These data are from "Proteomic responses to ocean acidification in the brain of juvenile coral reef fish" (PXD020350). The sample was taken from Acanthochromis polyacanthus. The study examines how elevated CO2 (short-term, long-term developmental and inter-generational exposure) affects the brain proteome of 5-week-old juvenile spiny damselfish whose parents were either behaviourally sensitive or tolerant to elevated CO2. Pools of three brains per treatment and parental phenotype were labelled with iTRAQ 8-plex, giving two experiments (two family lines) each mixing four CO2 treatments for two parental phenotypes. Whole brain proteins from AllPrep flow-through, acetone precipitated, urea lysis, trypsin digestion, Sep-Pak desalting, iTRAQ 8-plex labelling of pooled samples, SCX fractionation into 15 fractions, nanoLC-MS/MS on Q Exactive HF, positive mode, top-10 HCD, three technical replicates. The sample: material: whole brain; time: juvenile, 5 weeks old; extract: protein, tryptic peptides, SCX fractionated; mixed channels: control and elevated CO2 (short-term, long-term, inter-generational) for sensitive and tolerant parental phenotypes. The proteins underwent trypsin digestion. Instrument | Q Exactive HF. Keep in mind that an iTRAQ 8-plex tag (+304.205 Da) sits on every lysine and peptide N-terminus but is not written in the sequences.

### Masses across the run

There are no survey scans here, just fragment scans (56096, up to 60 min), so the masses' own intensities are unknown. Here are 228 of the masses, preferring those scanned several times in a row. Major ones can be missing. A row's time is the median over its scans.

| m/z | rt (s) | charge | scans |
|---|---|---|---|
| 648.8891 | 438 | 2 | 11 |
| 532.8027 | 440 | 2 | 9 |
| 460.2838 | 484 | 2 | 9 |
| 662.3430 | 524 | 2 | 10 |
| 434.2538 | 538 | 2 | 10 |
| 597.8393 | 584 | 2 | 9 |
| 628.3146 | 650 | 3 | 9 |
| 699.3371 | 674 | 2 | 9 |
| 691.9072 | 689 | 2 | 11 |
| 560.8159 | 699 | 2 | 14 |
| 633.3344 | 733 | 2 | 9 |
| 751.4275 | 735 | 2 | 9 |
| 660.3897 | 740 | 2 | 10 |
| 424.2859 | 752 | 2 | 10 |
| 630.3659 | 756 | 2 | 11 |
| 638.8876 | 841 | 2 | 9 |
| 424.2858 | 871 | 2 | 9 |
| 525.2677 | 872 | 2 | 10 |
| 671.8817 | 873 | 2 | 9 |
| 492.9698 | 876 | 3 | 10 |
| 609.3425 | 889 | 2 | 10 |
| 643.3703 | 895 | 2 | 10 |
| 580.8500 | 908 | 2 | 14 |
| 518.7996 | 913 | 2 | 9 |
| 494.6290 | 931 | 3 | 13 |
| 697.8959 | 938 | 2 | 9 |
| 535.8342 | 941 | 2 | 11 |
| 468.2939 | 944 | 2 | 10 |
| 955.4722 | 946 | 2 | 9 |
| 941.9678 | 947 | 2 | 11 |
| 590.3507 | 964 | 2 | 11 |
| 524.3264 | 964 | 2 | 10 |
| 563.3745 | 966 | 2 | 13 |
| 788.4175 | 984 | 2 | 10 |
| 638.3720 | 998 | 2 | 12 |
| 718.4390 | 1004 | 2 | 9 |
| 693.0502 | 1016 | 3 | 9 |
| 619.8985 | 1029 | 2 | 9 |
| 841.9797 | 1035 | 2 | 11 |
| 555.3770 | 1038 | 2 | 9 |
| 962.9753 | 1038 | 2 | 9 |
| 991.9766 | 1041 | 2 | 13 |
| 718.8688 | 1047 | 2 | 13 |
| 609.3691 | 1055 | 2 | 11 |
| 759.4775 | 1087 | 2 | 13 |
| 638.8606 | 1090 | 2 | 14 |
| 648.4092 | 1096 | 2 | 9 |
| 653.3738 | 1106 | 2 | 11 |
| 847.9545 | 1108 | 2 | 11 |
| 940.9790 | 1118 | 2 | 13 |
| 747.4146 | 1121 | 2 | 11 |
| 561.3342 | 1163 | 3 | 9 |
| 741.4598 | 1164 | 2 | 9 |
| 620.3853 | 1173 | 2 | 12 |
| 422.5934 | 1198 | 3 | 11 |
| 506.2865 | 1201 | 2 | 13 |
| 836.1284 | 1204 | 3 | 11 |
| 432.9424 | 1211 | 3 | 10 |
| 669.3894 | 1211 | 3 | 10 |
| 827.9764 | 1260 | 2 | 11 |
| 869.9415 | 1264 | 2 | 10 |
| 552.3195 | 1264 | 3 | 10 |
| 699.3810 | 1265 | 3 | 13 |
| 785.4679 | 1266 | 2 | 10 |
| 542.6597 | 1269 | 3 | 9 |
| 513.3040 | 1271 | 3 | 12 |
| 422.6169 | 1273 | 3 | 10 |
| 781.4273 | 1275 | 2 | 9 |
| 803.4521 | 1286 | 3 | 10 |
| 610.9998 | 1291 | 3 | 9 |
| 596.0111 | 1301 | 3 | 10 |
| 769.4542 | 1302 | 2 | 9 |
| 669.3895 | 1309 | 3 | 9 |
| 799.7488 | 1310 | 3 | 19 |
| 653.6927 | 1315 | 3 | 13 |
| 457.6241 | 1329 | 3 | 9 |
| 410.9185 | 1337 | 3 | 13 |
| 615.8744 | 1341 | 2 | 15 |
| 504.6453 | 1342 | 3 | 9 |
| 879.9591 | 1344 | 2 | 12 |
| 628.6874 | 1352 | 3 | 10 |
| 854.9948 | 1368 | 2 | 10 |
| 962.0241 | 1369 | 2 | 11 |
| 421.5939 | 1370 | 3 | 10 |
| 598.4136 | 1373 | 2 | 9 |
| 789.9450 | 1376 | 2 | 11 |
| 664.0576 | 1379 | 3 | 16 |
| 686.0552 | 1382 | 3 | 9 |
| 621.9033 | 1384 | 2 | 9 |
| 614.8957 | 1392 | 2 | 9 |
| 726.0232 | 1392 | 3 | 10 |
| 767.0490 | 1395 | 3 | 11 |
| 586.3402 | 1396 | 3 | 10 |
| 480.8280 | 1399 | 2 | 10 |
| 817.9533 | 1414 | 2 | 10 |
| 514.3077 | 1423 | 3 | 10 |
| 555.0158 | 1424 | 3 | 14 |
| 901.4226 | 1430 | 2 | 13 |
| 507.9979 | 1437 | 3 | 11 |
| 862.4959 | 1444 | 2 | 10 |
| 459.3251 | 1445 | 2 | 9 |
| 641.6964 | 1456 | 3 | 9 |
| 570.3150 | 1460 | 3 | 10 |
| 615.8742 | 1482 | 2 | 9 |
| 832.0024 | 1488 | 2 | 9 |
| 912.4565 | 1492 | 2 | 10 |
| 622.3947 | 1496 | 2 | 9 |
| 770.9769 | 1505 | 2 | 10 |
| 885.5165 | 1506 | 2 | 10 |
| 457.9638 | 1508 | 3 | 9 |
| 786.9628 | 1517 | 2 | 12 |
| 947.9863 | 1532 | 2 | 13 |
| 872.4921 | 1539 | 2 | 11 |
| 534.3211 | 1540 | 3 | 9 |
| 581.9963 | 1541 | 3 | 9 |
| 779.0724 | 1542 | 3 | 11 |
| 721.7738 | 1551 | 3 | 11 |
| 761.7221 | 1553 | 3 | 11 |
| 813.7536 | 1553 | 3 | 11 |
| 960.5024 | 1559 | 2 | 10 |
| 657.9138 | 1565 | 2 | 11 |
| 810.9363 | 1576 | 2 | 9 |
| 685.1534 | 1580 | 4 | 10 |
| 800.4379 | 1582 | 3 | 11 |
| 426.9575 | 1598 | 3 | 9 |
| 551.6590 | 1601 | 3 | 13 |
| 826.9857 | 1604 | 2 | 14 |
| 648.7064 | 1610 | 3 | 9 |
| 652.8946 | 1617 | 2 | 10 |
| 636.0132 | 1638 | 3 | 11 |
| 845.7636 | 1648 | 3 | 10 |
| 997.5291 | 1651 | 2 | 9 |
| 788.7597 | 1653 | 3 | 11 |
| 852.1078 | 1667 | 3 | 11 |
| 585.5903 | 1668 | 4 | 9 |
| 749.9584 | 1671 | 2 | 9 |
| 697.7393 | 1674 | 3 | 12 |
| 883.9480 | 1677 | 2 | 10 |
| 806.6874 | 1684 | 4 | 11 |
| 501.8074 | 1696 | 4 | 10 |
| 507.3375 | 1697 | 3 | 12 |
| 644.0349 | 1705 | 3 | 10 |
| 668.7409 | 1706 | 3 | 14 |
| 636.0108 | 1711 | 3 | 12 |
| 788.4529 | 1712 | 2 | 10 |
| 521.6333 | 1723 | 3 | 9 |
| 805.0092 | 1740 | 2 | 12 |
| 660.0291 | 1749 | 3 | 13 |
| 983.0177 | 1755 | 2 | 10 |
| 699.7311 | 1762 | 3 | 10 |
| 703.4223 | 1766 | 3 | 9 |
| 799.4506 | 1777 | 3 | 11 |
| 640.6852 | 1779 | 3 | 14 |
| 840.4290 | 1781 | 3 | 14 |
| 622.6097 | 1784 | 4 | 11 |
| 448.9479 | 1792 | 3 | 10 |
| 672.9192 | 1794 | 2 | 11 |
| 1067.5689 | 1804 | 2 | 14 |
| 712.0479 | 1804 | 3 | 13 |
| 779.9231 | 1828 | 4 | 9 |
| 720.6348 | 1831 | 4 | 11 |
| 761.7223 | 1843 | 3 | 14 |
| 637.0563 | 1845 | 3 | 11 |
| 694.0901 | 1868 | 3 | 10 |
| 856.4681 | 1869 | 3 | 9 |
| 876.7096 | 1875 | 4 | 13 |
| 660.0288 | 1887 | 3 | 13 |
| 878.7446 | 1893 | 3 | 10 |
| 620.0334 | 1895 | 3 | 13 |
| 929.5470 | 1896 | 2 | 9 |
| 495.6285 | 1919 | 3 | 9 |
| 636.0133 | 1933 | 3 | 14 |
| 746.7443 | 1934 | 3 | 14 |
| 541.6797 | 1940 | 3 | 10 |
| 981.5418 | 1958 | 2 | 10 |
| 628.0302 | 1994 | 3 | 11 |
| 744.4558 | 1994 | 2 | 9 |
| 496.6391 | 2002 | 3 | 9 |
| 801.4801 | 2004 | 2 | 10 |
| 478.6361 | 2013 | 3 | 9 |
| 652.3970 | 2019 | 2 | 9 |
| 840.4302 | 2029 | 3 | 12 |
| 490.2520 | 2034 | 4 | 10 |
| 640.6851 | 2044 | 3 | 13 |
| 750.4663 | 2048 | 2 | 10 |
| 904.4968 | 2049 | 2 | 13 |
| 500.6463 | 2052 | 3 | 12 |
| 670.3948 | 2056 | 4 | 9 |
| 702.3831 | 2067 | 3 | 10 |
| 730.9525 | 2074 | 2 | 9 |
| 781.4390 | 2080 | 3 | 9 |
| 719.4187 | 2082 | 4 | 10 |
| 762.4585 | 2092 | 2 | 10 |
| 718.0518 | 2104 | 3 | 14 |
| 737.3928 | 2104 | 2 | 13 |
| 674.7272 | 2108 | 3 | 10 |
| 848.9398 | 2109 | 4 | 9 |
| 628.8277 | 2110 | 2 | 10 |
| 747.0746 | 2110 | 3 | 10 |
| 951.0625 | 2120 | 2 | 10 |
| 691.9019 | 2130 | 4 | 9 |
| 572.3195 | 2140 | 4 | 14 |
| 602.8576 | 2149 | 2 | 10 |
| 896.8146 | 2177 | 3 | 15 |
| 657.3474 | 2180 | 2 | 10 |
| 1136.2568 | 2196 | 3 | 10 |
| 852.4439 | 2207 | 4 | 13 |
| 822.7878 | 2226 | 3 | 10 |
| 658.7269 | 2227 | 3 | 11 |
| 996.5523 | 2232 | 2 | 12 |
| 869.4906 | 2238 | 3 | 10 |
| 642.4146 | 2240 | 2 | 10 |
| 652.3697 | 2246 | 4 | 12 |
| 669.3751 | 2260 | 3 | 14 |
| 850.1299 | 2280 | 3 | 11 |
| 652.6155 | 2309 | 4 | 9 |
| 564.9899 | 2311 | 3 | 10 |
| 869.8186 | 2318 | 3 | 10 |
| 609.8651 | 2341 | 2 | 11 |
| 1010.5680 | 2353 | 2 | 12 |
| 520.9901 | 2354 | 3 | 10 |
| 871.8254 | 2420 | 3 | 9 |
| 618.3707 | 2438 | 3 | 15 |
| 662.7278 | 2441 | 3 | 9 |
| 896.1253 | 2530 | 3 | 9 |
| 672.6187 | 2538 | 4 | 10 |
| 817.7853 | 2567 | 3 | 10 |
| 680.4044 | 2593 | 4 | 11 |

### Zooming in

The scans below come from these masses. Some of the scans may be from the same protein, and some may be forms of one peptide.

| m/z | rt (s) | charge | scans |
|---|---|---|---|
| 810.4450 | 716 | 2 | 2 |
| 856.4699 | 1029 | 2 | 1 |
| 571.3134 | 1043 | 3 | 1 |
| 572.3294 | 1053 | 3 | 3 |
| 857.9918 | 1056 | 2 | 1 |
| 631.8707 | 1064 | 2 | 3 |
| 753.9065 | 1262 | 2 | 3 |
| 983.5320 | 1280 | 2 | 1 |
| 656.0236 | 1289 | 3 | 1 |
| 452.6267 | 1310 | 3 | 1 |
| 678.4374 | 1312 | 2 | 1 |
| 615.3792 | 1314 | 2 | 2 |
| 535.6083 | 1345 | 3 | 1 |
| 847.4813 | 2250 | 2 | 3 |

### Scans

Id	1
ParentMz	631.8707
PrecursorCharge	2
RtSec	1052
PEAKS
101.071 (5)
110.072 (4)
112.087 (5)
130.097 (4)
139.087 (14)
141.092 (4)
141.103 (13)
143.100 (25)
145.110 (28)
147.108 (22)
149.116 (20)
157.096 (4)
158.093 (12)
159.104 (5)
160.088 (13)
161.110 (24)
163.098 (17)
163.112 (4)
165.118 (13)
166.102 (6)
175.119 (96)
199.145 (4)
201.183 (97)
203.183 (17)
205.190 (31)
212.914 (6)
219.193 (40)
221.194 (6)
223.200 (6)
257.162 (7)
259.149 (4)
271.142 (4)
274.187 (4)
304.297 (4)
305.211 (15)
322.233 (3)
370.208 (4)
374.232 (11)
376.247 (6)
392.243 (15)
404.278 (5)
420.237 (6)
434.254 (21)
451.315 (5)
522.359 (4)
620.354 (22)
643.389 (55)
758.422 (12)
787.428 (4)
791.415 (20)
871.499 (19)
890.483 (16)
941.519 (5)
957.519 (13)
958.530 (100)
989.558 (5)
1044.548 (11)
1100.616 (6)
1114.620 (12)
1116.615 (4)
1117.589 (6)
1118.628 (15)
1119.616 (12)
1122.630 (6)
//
Identified fragments: y1 +R 175.12; y2 +V 274.19; y6 643.39; y7 +D 758.42; y8 +L 871.50; b1 +S 392.24; b3 +LD 620.35; b5 +GN 791.42; b6 +V 890.48; b7 +V 989.56; y1-NH3 158.09; y2-NH3 257.16; int GNV 271.14; int GNVV 370.21; imm. R-NH3 112.09; tag ion 305.21
Match: SLDGNVVVR
Confidence: high, 99%
From: Neural cell adhesion molecule 1b (A0A3Q1GY80)

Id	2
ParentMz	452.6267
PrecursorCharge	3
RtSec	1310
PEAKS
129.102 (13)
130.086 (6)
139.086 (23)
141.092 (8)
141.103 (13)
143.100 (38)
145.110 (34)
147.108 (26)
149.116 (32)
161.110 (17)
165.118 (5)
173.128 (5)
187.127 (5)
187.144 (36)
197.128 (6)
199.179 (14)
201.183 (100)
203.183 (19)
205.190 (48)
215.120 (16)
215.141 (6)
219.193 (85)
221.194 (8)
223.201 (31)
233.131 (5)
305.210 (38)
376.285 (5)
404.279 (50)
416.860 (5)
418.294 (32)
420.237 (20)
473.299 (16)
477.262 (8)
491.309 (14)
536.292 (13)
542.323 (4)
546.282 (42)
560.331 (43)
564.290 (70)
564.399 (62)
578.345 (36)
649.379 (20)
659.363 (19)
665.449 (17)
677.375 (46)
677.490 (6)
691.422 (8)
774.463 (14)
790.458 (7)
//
Identified fragments: y2 +LK 564.40; y3 +T 665.45; b1 +V 404.28; b2 +S 491.31; b3 +S 578.35; b4 +L 691.42; b2-H2O 473.30; b3-H2O 560.33; b5-H2O 774.46; a1 376.29; tag ion 305.21
Match: VSSLTLK
Confidence: high, 98%
From: Neural cell adhesion molecule 1b (A0A3Q1GY80)

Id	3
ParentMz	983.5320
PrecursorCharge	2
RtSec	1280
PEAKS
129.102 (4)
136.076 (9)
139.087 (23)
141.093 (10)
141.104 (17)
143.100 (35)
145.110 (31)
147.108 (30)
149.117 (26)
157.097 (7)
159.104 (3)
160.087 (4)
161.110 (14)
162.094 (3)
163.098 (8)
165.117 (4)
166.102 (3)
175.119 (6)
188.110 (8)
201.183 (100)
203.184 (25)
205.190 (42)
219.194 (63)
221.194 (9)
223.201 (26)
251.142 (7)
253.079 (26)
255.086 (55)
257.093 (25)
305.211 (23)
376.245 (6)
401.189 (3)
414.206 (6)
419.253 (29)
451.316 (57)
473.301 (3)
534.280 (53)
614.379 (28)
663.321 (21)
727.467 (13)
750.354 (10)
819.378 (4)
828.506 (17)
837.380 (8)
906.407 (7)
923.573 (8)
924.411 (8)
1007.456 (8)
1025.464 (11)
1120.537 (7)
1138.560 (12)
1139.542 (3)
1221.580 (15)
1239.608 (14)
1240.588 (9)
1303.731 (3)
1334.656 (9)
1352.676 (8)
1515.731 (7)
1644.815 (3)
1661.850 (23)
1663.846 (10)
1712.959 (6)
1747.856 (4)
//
Identified fragments: y1 +K 451.32; y2 +Y 614.38; y3 +L 727.47; y4 +T 828.51; y9 1303.73; b1 +N 419.25; b2 +D 534.28; b3 +E 663.32; b4 +S 750.35; b5 +S 837.38; b6 +S 924.41; b7 +T 1025.46; b8 +L 1138.56; b9 +T 1239.61; b10 +L 1352.68; b11 +Y 1515.73; y5-H2O 923.57; b5-H2O 819.38; b6-H2O 906.41; b7-H2O 1007.46; b8-H2O 1120.54; b9-H2O 1221.58; b10-H2O 1334.66; imm. Y 136.08; tag ion 305.21
Match: NDESSSTLTLYK
Confidence: high, 99%
From: Neural cell adhesion molecule 1b (A0A3Q1GY80)

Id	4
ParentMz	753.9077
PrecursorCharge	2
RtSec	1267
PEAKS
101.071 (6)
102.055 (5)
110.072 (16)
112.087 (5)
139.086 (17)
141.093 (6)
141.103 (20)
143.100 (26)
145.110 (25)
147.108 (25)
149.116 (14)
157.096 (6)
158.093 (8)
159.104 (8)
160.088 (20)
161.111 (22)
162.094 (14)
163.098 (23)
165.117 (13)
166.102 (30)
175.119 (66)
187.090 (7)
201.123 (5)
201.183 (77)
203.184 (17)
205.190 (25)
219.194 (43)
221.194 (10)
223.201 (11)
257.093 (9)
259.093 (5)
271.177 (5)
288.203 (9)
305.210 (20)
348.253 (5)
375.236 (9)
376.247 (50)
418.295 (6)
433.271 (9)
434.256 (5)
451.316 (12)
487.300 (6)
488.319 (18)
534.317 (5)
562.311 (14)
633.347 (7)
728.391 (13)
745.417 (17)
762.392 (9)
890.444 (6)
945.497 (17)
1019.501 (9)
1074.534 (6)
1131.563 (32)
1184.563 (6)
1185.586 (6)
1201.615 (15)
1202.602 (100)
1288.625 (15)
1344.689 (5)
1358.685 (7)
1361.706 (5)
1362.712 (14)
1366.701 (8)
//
Identified fragments: y1 +R 175.12; y2 +L 288.20; y3 +S 375.24; y4 +L 488.32; y6 +QE 745.42; y8 +AE 945.50; y9 +E 1074.53; y10 +G 1131.56; b1 +A 376.25; b2 +G 433.27; b3 +E 562.31; b4 +A 633.35; b5 +E 762.39; b6 +Q 890.44; b7 +E 1019.50; y1-NH3 158.09; y2-NH3 271.18; y6-NH3 728.39; b9-H2O 1201.62; a1 348.25; a3 534.32; int LS 201.12; imm. Q 101.07; imm. E 102.06; imm. R-NH3 112.09; tag ion 305.21
Match: AGEAEQELSLR
Confidence: high, 99%
From: Neural cell adhesion molecule 1b (A0A3Q1GY80)

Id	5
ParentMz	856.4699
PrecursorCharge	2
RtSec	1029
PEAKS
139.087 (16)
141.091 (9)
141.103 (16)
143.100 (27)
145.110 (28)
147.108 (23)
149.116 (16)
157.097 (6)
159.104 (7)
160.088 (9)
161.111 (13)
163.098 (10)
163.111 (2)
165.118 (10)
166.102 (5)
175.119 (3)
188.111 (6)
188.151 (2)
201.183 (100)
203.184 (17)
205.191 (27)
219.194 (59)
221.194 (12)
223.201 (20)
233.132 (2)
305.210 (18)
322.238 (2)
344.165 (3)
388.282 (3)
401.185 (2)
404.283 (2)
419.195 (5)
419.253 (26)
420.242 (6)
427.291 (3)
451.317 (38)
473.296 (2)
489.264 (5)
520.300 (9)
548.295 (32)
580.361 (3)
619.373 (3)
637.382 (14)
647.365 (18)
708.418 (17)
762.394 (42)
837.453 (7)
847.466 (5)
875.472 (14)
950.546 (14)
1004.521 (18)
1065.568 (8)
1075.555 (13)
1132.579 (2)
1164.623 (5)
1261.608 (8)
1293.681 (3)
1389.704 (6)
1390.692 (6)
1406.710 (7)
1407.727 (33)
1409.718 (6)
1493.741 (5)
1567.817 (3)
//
Identified fragments: y1 +K 451.32; y2 +E 580.36; y3 +G 637.38; y4 +A 708.42; y5 +E 837.45; y6 +L 950.55; y7 +D 1065.57; y8 +V 1164.62; y9 +E 1293.68; b1 +N 419.25; b2 +E 548.30; b3 +V 647.37; b4 +D 762.39; b5 +L 875.47; b6 +E 1004.52; b7 +A 1075.56; b8 +G 1132.58; b9 +E 1261.61; a2 520.30; a3 619.37; precursor-H2O++ 847.47; tag ion 305.21
Match: NEVDLEAGEK
Confidence: high, 99%
From: Neural cell adhesion molecule 1b (A0A3Q1GY80)

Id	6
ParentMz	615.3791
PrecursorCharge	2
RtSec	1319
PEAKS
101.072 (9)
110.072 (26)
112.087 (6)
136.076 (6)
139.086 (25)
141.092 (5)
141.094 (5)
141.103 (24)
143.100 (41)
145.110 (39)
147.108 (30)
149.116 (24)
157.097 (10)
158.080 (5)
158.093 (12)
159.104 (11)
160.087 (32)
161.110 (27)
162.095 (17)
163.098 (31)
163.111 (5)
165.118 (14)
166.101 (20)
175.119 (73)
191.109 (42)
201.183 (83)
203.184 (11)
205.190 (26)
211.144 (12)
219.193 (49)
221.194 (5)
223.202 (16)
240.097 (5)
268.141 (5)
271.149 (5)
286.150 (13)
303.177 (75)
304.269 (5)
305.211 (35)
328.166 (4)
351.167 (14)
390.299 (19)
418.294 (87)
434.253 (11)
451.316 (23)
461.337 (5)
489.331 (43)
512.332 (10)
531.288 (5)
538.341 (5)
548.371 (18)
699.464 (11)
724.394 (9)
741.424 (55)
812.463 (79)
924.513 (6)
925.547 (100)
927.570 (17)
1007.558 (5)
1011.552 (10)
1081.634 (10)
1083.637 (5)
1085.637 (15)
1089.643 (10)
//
Identified fragments: y1 +R 175.12; y2 +Q 303.18; y4 +VE 531.29; y6 +PL 741.42; y7 +A 812.46; b1 +I 418.29; b2 +A 489.33; b4 +PL 699.46; b6 +VE 927.57; y1-NH3 158.09; y2-NH3 286.15; y6-NH3 724.39; a1 390.30; a2 461.34; imm. Q 101.07; imm. R-NH3 112.09; tag ion 305.21
Match: IAPLVEQR
Confidence: high, 99%
From: Neural cell adhesion molecule 1b (A0A3Q1GY80)

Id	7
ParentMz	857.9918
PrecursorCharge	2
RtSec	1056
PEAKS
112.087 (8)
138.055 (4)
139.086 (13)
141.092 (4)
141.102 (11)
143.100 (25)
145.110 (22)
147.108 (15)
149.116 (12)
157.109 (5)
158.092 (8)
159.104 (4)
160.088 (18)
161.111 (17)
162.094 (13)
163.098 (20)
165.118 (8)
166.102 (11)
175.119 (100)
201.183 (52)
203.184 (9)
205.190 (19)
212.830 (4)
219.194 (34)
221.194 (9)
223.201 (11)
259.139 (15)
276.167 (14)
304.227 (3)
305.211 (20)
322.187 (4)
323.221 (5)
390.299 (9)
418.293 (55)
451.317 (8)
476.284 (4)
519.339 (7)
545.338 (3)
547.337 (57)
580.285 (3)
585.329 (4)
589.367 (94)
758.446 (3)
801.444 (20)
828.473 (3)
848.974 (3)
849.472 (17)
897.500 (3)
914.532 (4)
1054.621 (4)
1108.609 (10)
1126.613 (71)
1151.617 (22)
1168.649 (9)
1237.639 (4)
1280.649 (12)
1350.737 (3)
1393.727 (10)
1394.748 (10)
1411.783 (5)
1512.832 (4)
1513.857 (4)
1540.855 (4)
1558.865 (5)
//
Identified fragments: y1 +R 175.12; y2 +T 276.17; y4 +TV 476.28; y5 +I 589.37; y7 +PD 801.44; y10 +PNR 1168.65; b1 +I 418.29; b2 +E 547.34; b4 +PN 758.45; b5 +R 914.53; b7 +PD 1126.61; b11 1540.86; y1-H2O 157.11; y1-NH3 158.09; y2-NH3 259.14; y10-NH3 1151.62; y11-NH3 1280.65; b5-NH3 897.50; b7-H2O 1108.61; a1 390.30; a2 519.34; precursor-H2O++ 848.97; precursor-NH3++ 849.47; int PNRPD 580.29; imm. R-NH3 112.09; tag ion 305.21
Match: IEPNRPDITVTR
Confidence: high, 99%
From: Neural cell adhesion molecule 1b (A0A3Q1GY80)

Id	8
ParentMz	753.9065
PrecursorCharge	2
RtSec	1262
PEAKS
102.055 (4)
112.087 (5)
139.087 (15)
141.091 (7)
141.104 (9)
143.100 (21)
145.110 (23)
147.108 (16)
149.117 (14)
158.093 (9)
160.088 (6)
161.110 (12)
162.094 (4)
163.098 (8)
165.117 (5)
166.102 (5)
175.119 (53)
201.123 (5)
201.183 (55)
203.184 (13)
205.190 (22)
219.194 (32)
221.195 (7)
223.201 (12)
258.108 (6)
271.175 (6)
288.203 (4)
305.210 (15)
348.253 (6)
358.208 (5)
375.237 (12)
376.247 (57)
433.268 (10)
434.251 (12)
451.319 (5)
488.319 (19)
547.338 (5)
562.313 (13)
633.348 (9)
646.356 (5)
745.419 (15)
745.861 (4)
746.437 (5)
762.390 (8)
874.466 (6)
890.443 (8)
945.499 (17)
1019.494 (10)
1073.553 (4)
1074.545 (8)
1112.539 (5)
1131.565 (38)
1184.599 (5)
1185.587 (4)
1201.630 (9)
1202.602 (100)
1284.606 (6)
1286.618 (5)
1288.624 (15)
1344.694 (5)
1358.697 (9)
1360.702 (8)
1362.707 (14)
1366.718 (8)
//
The same precursor as scan 4 and at about the same time. Recurring here: that scan's y1, y2, y3, y4, y6, y8, y9 and y10.
Identified fragments: y1 +R 175.12; y2 +L 288.20; y3 +S 375.24; y4 +L 488.32; y6 +QE 745.42; y7 +E 874.47; y8 +A 945.50; y9 +E 1074.55; y10 +G 1131.57; b1 +A 376.25; b2 +G 433.27; b3 +E 562.31; b4 +A 633.35; b5 +E 762.39; b6 +Q 890.44; b7 +E 1019.49; y1-NH3 158.09; y2-NH3 271.18; y3-NH3 358.21; a1 348.25; int LS 201.12; int EQ 258.11; imm. E 102.06; imm. R-NH3 112.09
Match: AGEAEQELSLR
Confidence: high, 99%
From: Neural cell adhesion molecule 1b (A0A3Q1GY80)

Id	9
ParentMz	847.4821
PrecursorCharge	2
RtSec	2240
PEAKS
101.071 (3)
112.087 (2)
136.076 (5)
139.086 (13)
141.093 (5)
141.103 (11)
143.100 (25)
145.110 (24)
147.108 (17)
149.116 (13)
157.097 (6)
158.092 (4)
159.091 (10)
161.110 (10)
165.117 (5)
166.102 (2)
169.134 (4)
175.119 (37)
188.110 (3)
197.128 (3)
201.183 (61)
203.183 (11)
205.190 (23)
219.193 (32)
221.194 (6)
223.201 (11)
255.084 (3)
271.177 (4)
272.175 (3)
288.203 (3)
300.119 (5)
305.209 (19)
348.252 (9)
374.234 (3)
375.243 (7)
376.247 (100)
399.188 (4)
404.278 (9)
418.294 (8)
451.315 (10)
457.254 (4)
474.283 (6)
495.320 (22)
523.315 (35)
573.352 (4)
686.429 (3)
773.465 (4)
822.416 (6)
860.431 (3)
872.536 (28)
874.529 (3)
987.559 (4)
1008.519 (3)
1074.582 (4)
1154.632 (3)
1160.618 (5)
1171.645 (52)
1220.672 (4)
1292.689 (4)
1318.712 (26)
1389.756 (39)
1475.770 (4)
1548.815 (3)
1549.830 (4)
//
Identified fragments: y1 +R 175.12; y2 +L 288.20; y3 +W 474.28; y4 +V 573.35; y5 +I 686.43; y6 +S 773.47; y7 +V 872.54; y8 +D 987.56; y9 +S 1074.58; y10 +P 1171.65; y11 +F 1318.71; b1 +A 376.25; b2 +F 523.32; b5 +PSD 822.42; b7 +VS 1008.52; b9 +IV 1220.67; y1-NH3 158.09; y2-NH3 271.18; y3-NH3 457.25; y10-NH3 1154.63; a1 348.25; a2 495.32; int PSD 300.12; int PSDV 399.19; imm. R-NH3 112.09; imm. W 159.09; tag ion 305.21
Match: AFPSDVSIVWLR
Confidence: high, 99%
From: Neural cell adhesion molecule 1b (A0A3Q1GY80)

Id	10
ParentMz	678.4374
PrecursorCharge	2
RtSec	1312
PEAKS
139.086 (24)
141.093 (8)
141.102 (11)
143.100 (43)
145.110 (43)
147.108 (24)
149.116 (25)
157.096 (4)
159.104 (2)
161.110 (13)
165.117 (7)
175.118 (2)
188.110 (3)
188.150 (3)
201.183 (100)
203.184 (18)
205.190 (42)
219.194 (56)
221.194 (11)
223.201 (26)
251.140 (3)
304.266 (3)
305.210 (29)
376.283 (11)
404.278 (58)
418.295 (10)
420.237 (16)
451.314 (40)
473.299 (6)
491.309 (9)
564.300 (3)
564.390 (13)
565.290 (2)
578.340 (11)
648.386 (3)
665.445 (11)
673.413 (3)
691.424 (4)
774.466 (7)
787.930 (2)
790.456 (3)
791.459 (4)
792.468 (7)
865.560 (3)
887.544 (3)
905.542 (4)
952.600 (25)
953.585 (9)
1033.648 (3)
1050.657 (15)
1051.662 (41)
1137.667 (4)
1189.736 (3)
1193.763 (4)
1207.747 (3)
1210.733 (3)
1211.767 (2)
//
The same neutral mass as scan 2, at another charge and at about the same time. Shared peaks include that scan's b1, b2, b3, b4 and y3.
Identified fragments: y1 +K 451.31; y3 +TL 665.45; y5 +SL 865.56; b1 +V 404.28; b2 +S 491.31; b3 +S 578.34; b4 +L 691.42; b5 +T 792.47; b2-H2O 473.30; b4-H2O 673.41; b5-H2O 774.47; b6-H2O 887.54; a1 376.28; tag ion 305.21
Match: VSSLTLK
Confidence: high, 99%
From: Neural cell adhesion molecule 1b (A0A3Q1GY80)

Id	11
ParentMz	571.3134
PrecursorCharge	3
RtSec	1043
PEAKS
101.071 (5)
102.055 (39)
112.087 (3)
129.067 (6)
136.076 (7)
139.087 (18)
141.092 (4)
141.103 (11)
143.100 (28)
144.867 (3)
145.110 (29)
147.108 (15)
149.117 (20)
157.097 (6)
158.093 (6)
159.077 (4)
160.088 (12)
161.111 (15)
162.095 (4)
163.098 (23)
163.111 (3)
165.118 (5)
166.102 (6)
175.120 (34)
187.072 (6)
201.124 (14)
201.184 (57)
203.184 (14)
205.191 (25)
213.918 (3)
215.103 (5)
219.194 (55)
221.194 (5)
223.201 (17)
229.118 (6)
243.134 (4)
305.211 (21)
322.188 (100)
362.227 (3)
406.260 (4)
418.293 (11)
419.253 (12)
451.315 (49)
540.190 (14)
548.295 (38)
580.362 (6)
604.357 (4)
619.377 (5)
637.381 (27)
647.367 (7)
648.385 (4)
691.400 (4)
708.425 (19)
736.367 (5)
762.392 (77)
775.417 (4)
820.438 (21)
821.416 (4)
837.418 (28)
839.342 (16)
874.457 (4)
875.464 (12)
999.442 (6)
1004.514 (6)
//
The same neutral mass as scan 5, at another charge and at about the same time. Shared peaks include scan 5's b3, b4, b5, b6, y1, y2, y3 and y4.
Identified fragments: y1 +K 451.32; y2 +E 580.36; y3 +G 637.38; y4 +A 708.43; b1 +N 419.25; b2 +E 548.30; b3 +V 647.37; b4 +D 762.39; b5 +L 875.46; b6 +E 1004.51; y5-NH3 820.44; a3 619.38; imm. E 102.06; tag ion 305.21
Match: NEVDLEAGEK
Confidence: high, 99%
From: Neural cell adhesion molecule 1b (A0A3Q1GY80)

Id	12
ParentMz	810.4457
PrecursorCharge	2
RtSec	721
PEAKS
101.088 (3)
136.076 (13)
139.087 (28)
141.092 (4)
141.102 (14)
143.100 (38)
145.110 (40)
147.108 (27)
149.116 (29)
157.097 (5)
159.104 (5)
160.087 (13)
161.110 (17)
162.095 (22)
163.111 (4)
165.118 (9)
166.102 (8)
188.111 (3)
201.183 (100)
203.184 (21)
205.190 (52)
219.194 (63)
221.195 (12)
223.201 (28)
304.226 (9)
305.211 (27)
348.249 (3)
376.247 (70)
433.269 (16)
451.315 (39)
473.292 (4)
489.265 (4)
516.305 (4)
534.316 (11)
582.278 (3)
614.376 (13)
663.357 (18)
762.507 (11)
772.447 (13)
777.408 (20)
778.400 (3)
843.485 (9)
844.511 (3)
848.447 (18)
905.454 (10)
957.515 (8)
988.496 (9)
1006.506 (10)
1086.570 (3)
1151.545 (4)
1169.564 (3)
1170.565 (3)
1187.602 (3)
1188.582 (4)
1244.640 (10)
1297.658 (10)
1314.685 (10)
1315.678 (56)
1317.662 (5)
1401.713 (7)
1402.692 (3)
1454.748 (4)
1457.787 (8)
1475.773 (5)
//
Identified fragments: y1 +K 451.32; y2 +Y 614.38; y4 +GT 772.45; y5 +A 843.49; y6 +N 957.52; y7 +E 1086.57; y8 +T 1187.60; y9 +G 1244.64; b1 +A 376.25; b2 +G 433.27; b3 +T 534.32; b4 +E 663.36; b5 +N 777.41; b6 +A 848.45; b7 +G 905.45; b8 +T 1006.51; b9 +Y 1169.56; b3-H2O 516.31; b8-H2O 988.50; b9-H2O 1151.55; a1 348.25; imm. Y 136.08; tag ion 305.21; b9 isotope 1170.57
Match: AGTENAGTYK
Confidence: high, 99%
From: Neural cell adhesion molecule 1b (A0A3Q1GY80)

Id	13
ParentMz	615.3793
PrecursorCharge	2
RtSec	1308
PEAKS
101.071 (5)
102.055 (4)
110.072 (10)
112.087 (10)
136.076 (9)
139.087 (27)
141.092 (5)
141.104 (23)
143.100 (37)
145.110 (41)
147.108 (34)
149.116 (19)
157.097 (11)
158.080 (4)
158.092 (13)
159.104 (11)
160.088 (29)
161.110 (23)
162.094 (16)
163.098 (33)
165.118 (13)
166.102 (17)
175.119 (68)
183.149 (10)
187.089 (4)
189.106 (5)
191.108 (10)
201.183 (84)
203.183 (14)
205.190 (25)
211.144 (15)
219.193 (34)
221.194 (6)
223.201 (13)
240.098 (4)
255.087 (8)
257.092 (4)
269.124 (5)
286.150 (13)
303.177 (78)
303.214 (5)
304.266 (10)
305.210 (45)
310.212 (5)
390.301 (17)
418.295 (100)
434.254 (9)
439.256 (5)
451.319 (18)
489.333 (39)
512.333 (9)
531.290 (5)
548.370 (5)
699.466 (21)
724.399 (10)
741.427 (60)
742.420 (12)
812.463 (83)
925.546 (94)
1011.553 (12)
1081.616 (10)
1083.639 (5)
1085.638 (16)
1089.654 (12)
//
The same precursor as scan 6 and at about the same time. Shared peaks include that scan's b1, b2, b4, y1, y2, y4, y6 and y7.
Identified fragments: y1 +R 175.12; y2 +Q 303.18; y4 +VE 531.29; y6 +PL 741.43; y7 +A 812.46; b1 +I 418.30; b2 +A 489.33; b4 +PL 699.47; y1-NH3 158.09; y2-NH3 286.15; y6-NH3 724.40; a1 390.30; int PLV 310.21; int PLVE 439.26; imm. Q 101.07; imm. E 102.06; imm. R-NH3 112.09; tag ion 305.21
Match: IAPLVEQR
Confidence: high, 99%
From: Neural cell adhesion molecule 1b (A0A3Q1GY80)

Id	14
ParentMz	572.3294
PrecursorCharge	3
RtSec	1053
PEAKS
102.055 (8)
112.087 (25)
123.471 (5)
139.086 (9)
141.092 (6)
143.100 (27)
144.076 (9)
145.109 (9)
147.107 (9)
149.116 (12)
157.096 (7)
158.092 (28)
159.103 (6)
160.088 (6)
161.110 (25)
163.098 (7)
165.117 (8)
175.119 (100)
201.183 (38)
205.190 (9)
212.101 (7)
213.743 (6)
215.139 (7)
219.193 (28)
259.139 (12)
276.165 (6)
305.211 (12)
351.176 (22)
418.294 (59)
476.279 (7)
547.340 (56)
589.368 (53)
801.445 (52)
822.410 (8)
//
Same neutral mass as scan 7, at another charge and at about the same time. Recurring here: scan 7's b1, b2, y1, y2, y4, y5 and y7.
Identified fragments: y1 +R 175.12; y2 +T 276.17; y4 +TV 476.28; y5 +I 589.37; y7 +PD 801.45; b1 +I 418.29; b2 +E 547.34; y1-NH3 158.09; y2-NH3 259.14; int PN 212.10; int IT 215.14; imm. E 102.06; imm. R-NH3 112.09; tag ion 305.21
Match: IEPNRPDITVTR
Confidence: high, 99%
From: Neural cell adhesion molecule 1b (A0A3Q1GY80)

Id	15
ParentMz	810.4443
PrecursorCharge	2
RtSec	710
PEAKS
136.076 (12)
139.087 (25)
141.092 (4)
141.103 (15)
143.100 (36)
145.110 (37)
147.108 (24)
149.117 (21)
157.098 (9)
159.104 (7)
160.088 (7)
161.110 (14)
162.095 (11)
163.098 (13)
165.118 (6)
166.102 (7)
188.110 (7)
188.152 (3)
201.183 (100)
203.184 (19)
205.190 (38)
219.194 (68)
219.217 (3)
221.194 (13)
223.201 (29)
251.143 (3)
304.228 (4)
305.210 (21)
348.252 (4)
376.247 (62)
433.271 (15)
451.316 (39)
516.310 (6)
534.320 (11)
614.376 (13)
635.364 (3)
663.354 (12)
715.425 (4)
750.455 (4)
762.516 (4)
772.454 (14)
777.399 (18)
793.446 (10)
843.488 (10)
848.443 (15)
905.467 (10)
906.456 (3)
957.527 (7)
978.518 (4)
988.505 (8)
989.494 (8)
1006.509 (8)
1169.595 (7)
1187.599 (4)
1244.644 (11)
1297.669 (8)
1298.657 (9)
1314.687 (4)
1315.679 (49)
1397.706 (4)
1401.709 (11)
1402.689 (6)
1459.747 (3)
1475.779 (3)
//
The same precursor as scan 12 and at about the same time. The peaks in common include that scan's b8, y1, y2, y4, y5, y6, y8 and y9.
Identified fragments: y1 +K 451.32; y2 +Y 614.38; y3 +T 715.43; y4 +G 772.45; y5 +A 843.49; y6 +N 957.53; y8 +TE 1187.60; y9 +G 1244.64; b1 +A 376.25; b2 +G 433.27; b3 +T 534.32; b4 +E 663.35; b5 +N 777.40; b6 +A 848.44; b7 +G 905.47; b8 +T 1006.51; b9 +Y 1169.60; b3-H2O 516.31; b8-H2O 988.51; b8-NH3 989.49; a1 348.25; a4 635.36; a8 978.52; imm. Y 136.08; tag ion 305.21
Match: AGTENAGTYK
Confidence: high, 99%
From: Neural cell adhesion molecule 1b (A0A3Q1GY80)

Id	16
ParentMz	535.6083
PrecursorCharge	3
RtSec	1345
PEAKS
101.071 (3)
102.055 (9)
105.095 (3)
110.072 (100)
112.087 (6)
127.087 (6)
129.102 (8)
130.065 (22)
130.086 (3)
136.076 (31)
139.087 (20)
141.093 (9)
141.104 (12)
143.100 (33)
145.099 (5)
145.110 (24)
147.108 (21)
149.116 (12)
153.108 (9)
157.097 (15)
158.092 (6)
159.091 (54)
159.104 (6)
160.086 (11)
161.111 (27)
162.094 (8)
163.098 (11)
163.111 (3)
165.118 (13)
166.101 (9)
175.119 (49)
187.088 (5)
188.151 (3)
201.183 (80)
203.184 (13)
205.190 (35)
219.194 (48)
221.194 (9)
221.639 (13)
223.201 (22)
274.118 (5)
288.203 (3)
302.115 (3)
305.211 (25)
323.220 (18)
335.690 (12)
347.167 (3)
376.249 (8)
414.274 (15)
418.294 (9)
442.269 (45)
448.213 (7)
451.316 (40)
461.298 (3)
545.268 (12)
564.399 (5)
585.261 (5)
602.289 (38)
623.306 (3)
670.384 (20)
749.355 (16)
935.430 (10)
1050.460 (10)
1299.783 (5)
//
Identified fragments: y1 +R 175.12; y3 +GD 347.17; y4 +T 448.21; y5 +P 545.27; y6 +G 602.29; y7 +F 749.36; y8 +W 935.43; y9 +D 1050.46; b1 +H 442.27; b1++ 221.64; b3 +ID 670.38; b3++ 335.69; y1-NH3 158.09; y6-NH3 585.26; a1 414.27; imm. H 110.07; imm. R-NH3 112.09; imm. W 159.09; tag ion 305.21
Match: HIDWFGPTGDR
Confidence: high, 99%
From: Neural cell adhesion molecule 1b (A0A3Q1GY80)

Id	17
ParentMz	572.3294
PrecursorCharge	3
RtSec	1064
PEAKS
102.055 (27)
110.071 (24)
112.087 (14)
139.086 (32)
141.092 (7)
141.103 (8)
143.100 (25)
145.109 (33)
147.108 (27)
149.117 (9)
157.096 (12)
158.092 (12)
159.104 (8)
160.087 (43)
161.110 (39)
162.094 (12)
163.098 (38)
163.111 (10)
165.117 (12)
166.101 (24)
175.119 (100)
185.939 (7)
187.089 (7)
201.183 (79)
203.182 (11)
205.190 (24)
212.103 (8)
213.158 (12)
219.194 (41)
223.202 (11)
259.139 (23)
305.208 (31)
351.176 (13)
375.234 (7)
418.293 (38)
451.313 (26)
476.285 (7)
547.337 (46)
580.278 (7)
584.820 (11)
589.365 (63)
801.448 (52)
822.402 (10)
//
Same precursor as scan 14 and at about the same time. The peaks in common include scan 14's b1, b2, y1, y4, y5 and y7.
Identified fragments: y1 +R 175.12; y3 +VT 375.23; y4 +T 476.29; y5 +I 589.37; y7 +PD 801.45; y10++ +PNR 584.82; b1 +I 418.29; b2 +E 547.34; y1-NH3 158.09; y2-NH3 259.14; int PNRPD 580.28; imm. E 102.06; imm. R-NH3 112.09
Match: IEPNRPDITVTR
Confidence: high, 99%
From: Neural cell adhesion molecule 1b (A0A3Q1GY80)

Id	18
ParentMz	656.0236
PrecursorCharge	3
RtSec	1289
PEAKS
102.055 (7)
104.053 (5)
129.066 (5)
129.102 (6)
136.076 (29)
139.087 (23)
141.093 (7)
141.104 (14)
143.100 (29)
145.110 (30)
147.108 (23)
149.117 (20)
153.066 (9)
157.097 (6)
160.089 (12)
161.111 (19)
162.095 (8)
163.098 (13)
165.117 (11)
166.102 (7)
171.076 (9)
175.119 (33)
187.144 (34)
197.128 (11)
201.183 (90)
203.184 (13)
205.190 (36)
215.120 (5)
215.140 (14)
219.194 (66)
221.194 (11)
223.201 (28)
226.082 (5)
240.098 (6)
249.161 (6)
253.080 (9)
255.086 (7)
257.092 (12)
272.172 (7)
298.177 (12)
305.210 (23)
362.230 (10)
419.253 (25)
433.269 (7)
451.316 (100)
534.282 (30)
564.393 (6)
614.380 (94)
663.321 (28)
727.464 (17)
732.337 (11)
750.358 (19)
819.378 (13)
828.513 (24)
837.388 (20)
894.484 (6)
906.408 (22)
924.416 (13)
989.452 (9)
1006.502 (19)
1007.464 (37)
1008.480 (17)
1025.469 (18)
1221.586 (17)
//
The same neutral mass as scan 3, in a different charge state and at about the same time. Shared peaks include that scan's b4, b5, b6, b7, y1, y2, y3 and y4.
Identified fragments: y1 +K 451.32; y2 +Y 614.38; y3 +L 727.46; y4 +T 828.51; b1 +N 419.25; b2 +D 534.28; b3 +E 663.32; b4 +S 750.36; b5 +S 837.39; b6 +S 924.42; b7 +T 1025.47; b4-H2O 732.34; b5-H2O 819.38; b6-H2O 906.41; b7-H2O 1007.46; b9-H2O 1221.59; int TL-CO 187.14; int TL-H2O 197.13; int TL 215.14; imm. E 102.06; imm. Y 136.08; tag ion 305.21
Match: NDESSSTLTLYK
Confidence: high, 99%
From: Neural cell adhesion molecule 1b (A0A3Q1GY80)

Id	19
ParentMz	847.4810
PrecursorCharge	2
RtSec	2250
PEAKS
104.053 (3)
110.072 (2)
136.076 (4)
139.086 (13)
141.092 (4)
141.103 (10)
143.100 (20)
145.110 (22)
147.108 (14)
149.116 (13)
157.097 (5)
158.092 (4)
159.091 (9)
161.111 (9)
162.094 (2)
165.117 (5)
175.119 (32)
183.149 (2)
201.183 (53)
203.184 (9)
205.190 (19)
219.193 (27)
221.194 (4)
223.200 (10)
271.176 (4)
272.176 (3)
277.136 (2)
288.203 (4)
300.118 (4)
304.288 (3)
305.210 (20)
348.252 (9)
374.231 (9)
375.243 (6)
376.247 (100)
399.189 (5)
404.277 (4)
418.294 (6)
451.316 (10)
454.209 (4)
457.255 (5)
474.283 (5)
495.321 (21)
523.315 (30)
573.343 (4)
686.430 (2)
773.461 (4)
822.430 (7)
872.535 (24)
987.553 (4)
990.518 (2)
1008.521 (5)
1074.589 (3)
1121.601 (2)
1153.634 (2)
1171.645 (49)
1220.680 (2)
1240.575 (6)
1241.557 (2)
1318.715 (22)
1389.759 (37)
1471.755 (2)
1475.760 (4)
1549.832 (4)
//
Same precursor as scan 9 and at about the same time. Recurring here: scan 9's y4, y5, y6, y7, y8, y9, y10 and y11.
Identified fragments: y1 +R 175.12; y2 +L 288.20; y3 +W 474.28; y4 +V 573.34; y5 +I 686.43; y6 +S 773.46; y7 +V 872.54; y8 +D 987.55; y9 +S 1074.59; y10 +P 1171.65; y11 +F 1318.72; b1 +A 376.25; b2 +F 523.32; b5 +PSD 822.43; b7 +VS 1008.52; b8 +I 1121.60; b9 +V 1220.68; y1-NH3 158.09; y2-NH3 271.18; y3-NH3 457.26; y10-H2O 1153.63; b7-H2O 990.52; a1 348.25; a2 495.32; int PSD 300.12; int PSDV 399.19; imm. W 159.09; tag ion 305.21
Match: AFPSDVSIVWLR
Confidence: high, 99%
From: Neural cell adhesion molecule 1b (A0A3Q1GY80)

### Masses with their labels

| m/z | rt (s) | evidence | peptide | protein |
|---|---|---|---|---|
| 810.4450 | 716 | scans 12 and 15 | AGTENAGTYK | Neural cell adhesion molecule 1b (A0A3Q1GY80) |
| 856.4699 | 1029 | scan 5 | NEVDLEAGEK | Neural cell adhesion molecule 1b (A0A3Q1GY80) |
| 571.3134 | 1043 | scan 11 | NEVDLEAGEK | Neural cell adhesion molecule 1b (A0A3Q1GY80) |
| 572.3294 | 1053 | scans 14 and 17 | IEPNRPDITVTR | Neural cell adhesion molecule 1b (A0A3Q1GY80) |
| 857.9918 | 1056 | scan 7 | IEPNRPDITVTR | Neural cell adhesion molecule 1b (A0A3Q1GY80) |
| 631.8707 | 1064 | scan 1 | SLDGNVVVR | Neural cell adhesion molecule 1b (A0A3Q1GY80) |
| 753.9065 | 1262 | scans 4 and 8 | AGEAEQELSLR | Neural cell adhesion molecule 1b (A0A3Q1GY80) |
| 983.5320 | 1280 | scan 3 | NDESSSTLTLYK | Neural cell adhesion molecule 1b (A0A3Q1GY80) |
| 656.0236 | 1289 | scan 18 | NDESSSTLTLYK | Neural cell adhesion molecule 1b (A0A3Q1GY80) |
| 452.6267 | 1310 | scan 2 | VSSLTLK | Neural cell adhesion molecule 1b (A0A3Q1GY80) |
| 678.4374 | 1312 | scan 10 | VSSLTLK | Neural cell adhesion molecule 1b (A0A3Q1GY80) |
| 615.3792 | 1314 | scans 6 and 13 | IAPLVEQR | Neural cell adhesion molecule 1b (A0A3Q1GY80) |
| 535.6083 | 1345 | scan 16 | HIDWFGPTGDR | Neural cell adhesion molecule 1b (A0A3Q1GY80) |
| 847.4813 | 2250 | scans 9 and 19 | AFPSDVSIVWLR | Neural cell adhesion molecule 1b (A0A3Q1GY80) |

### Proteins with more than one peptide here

- Scans 1, 2, 3, 4, 5, 6, 7, 8, 9, 10, 11, 12, 13, 14, 15, 16, 17, 18 and 19: 10 peptides of Neural cell adhesion molecule 1b (A0A3Q1GY80). These scans cover residues 49-93, 247-256, 287-297, 366-374, 379-385, 442-453 and 902-909 of its 1217 residues.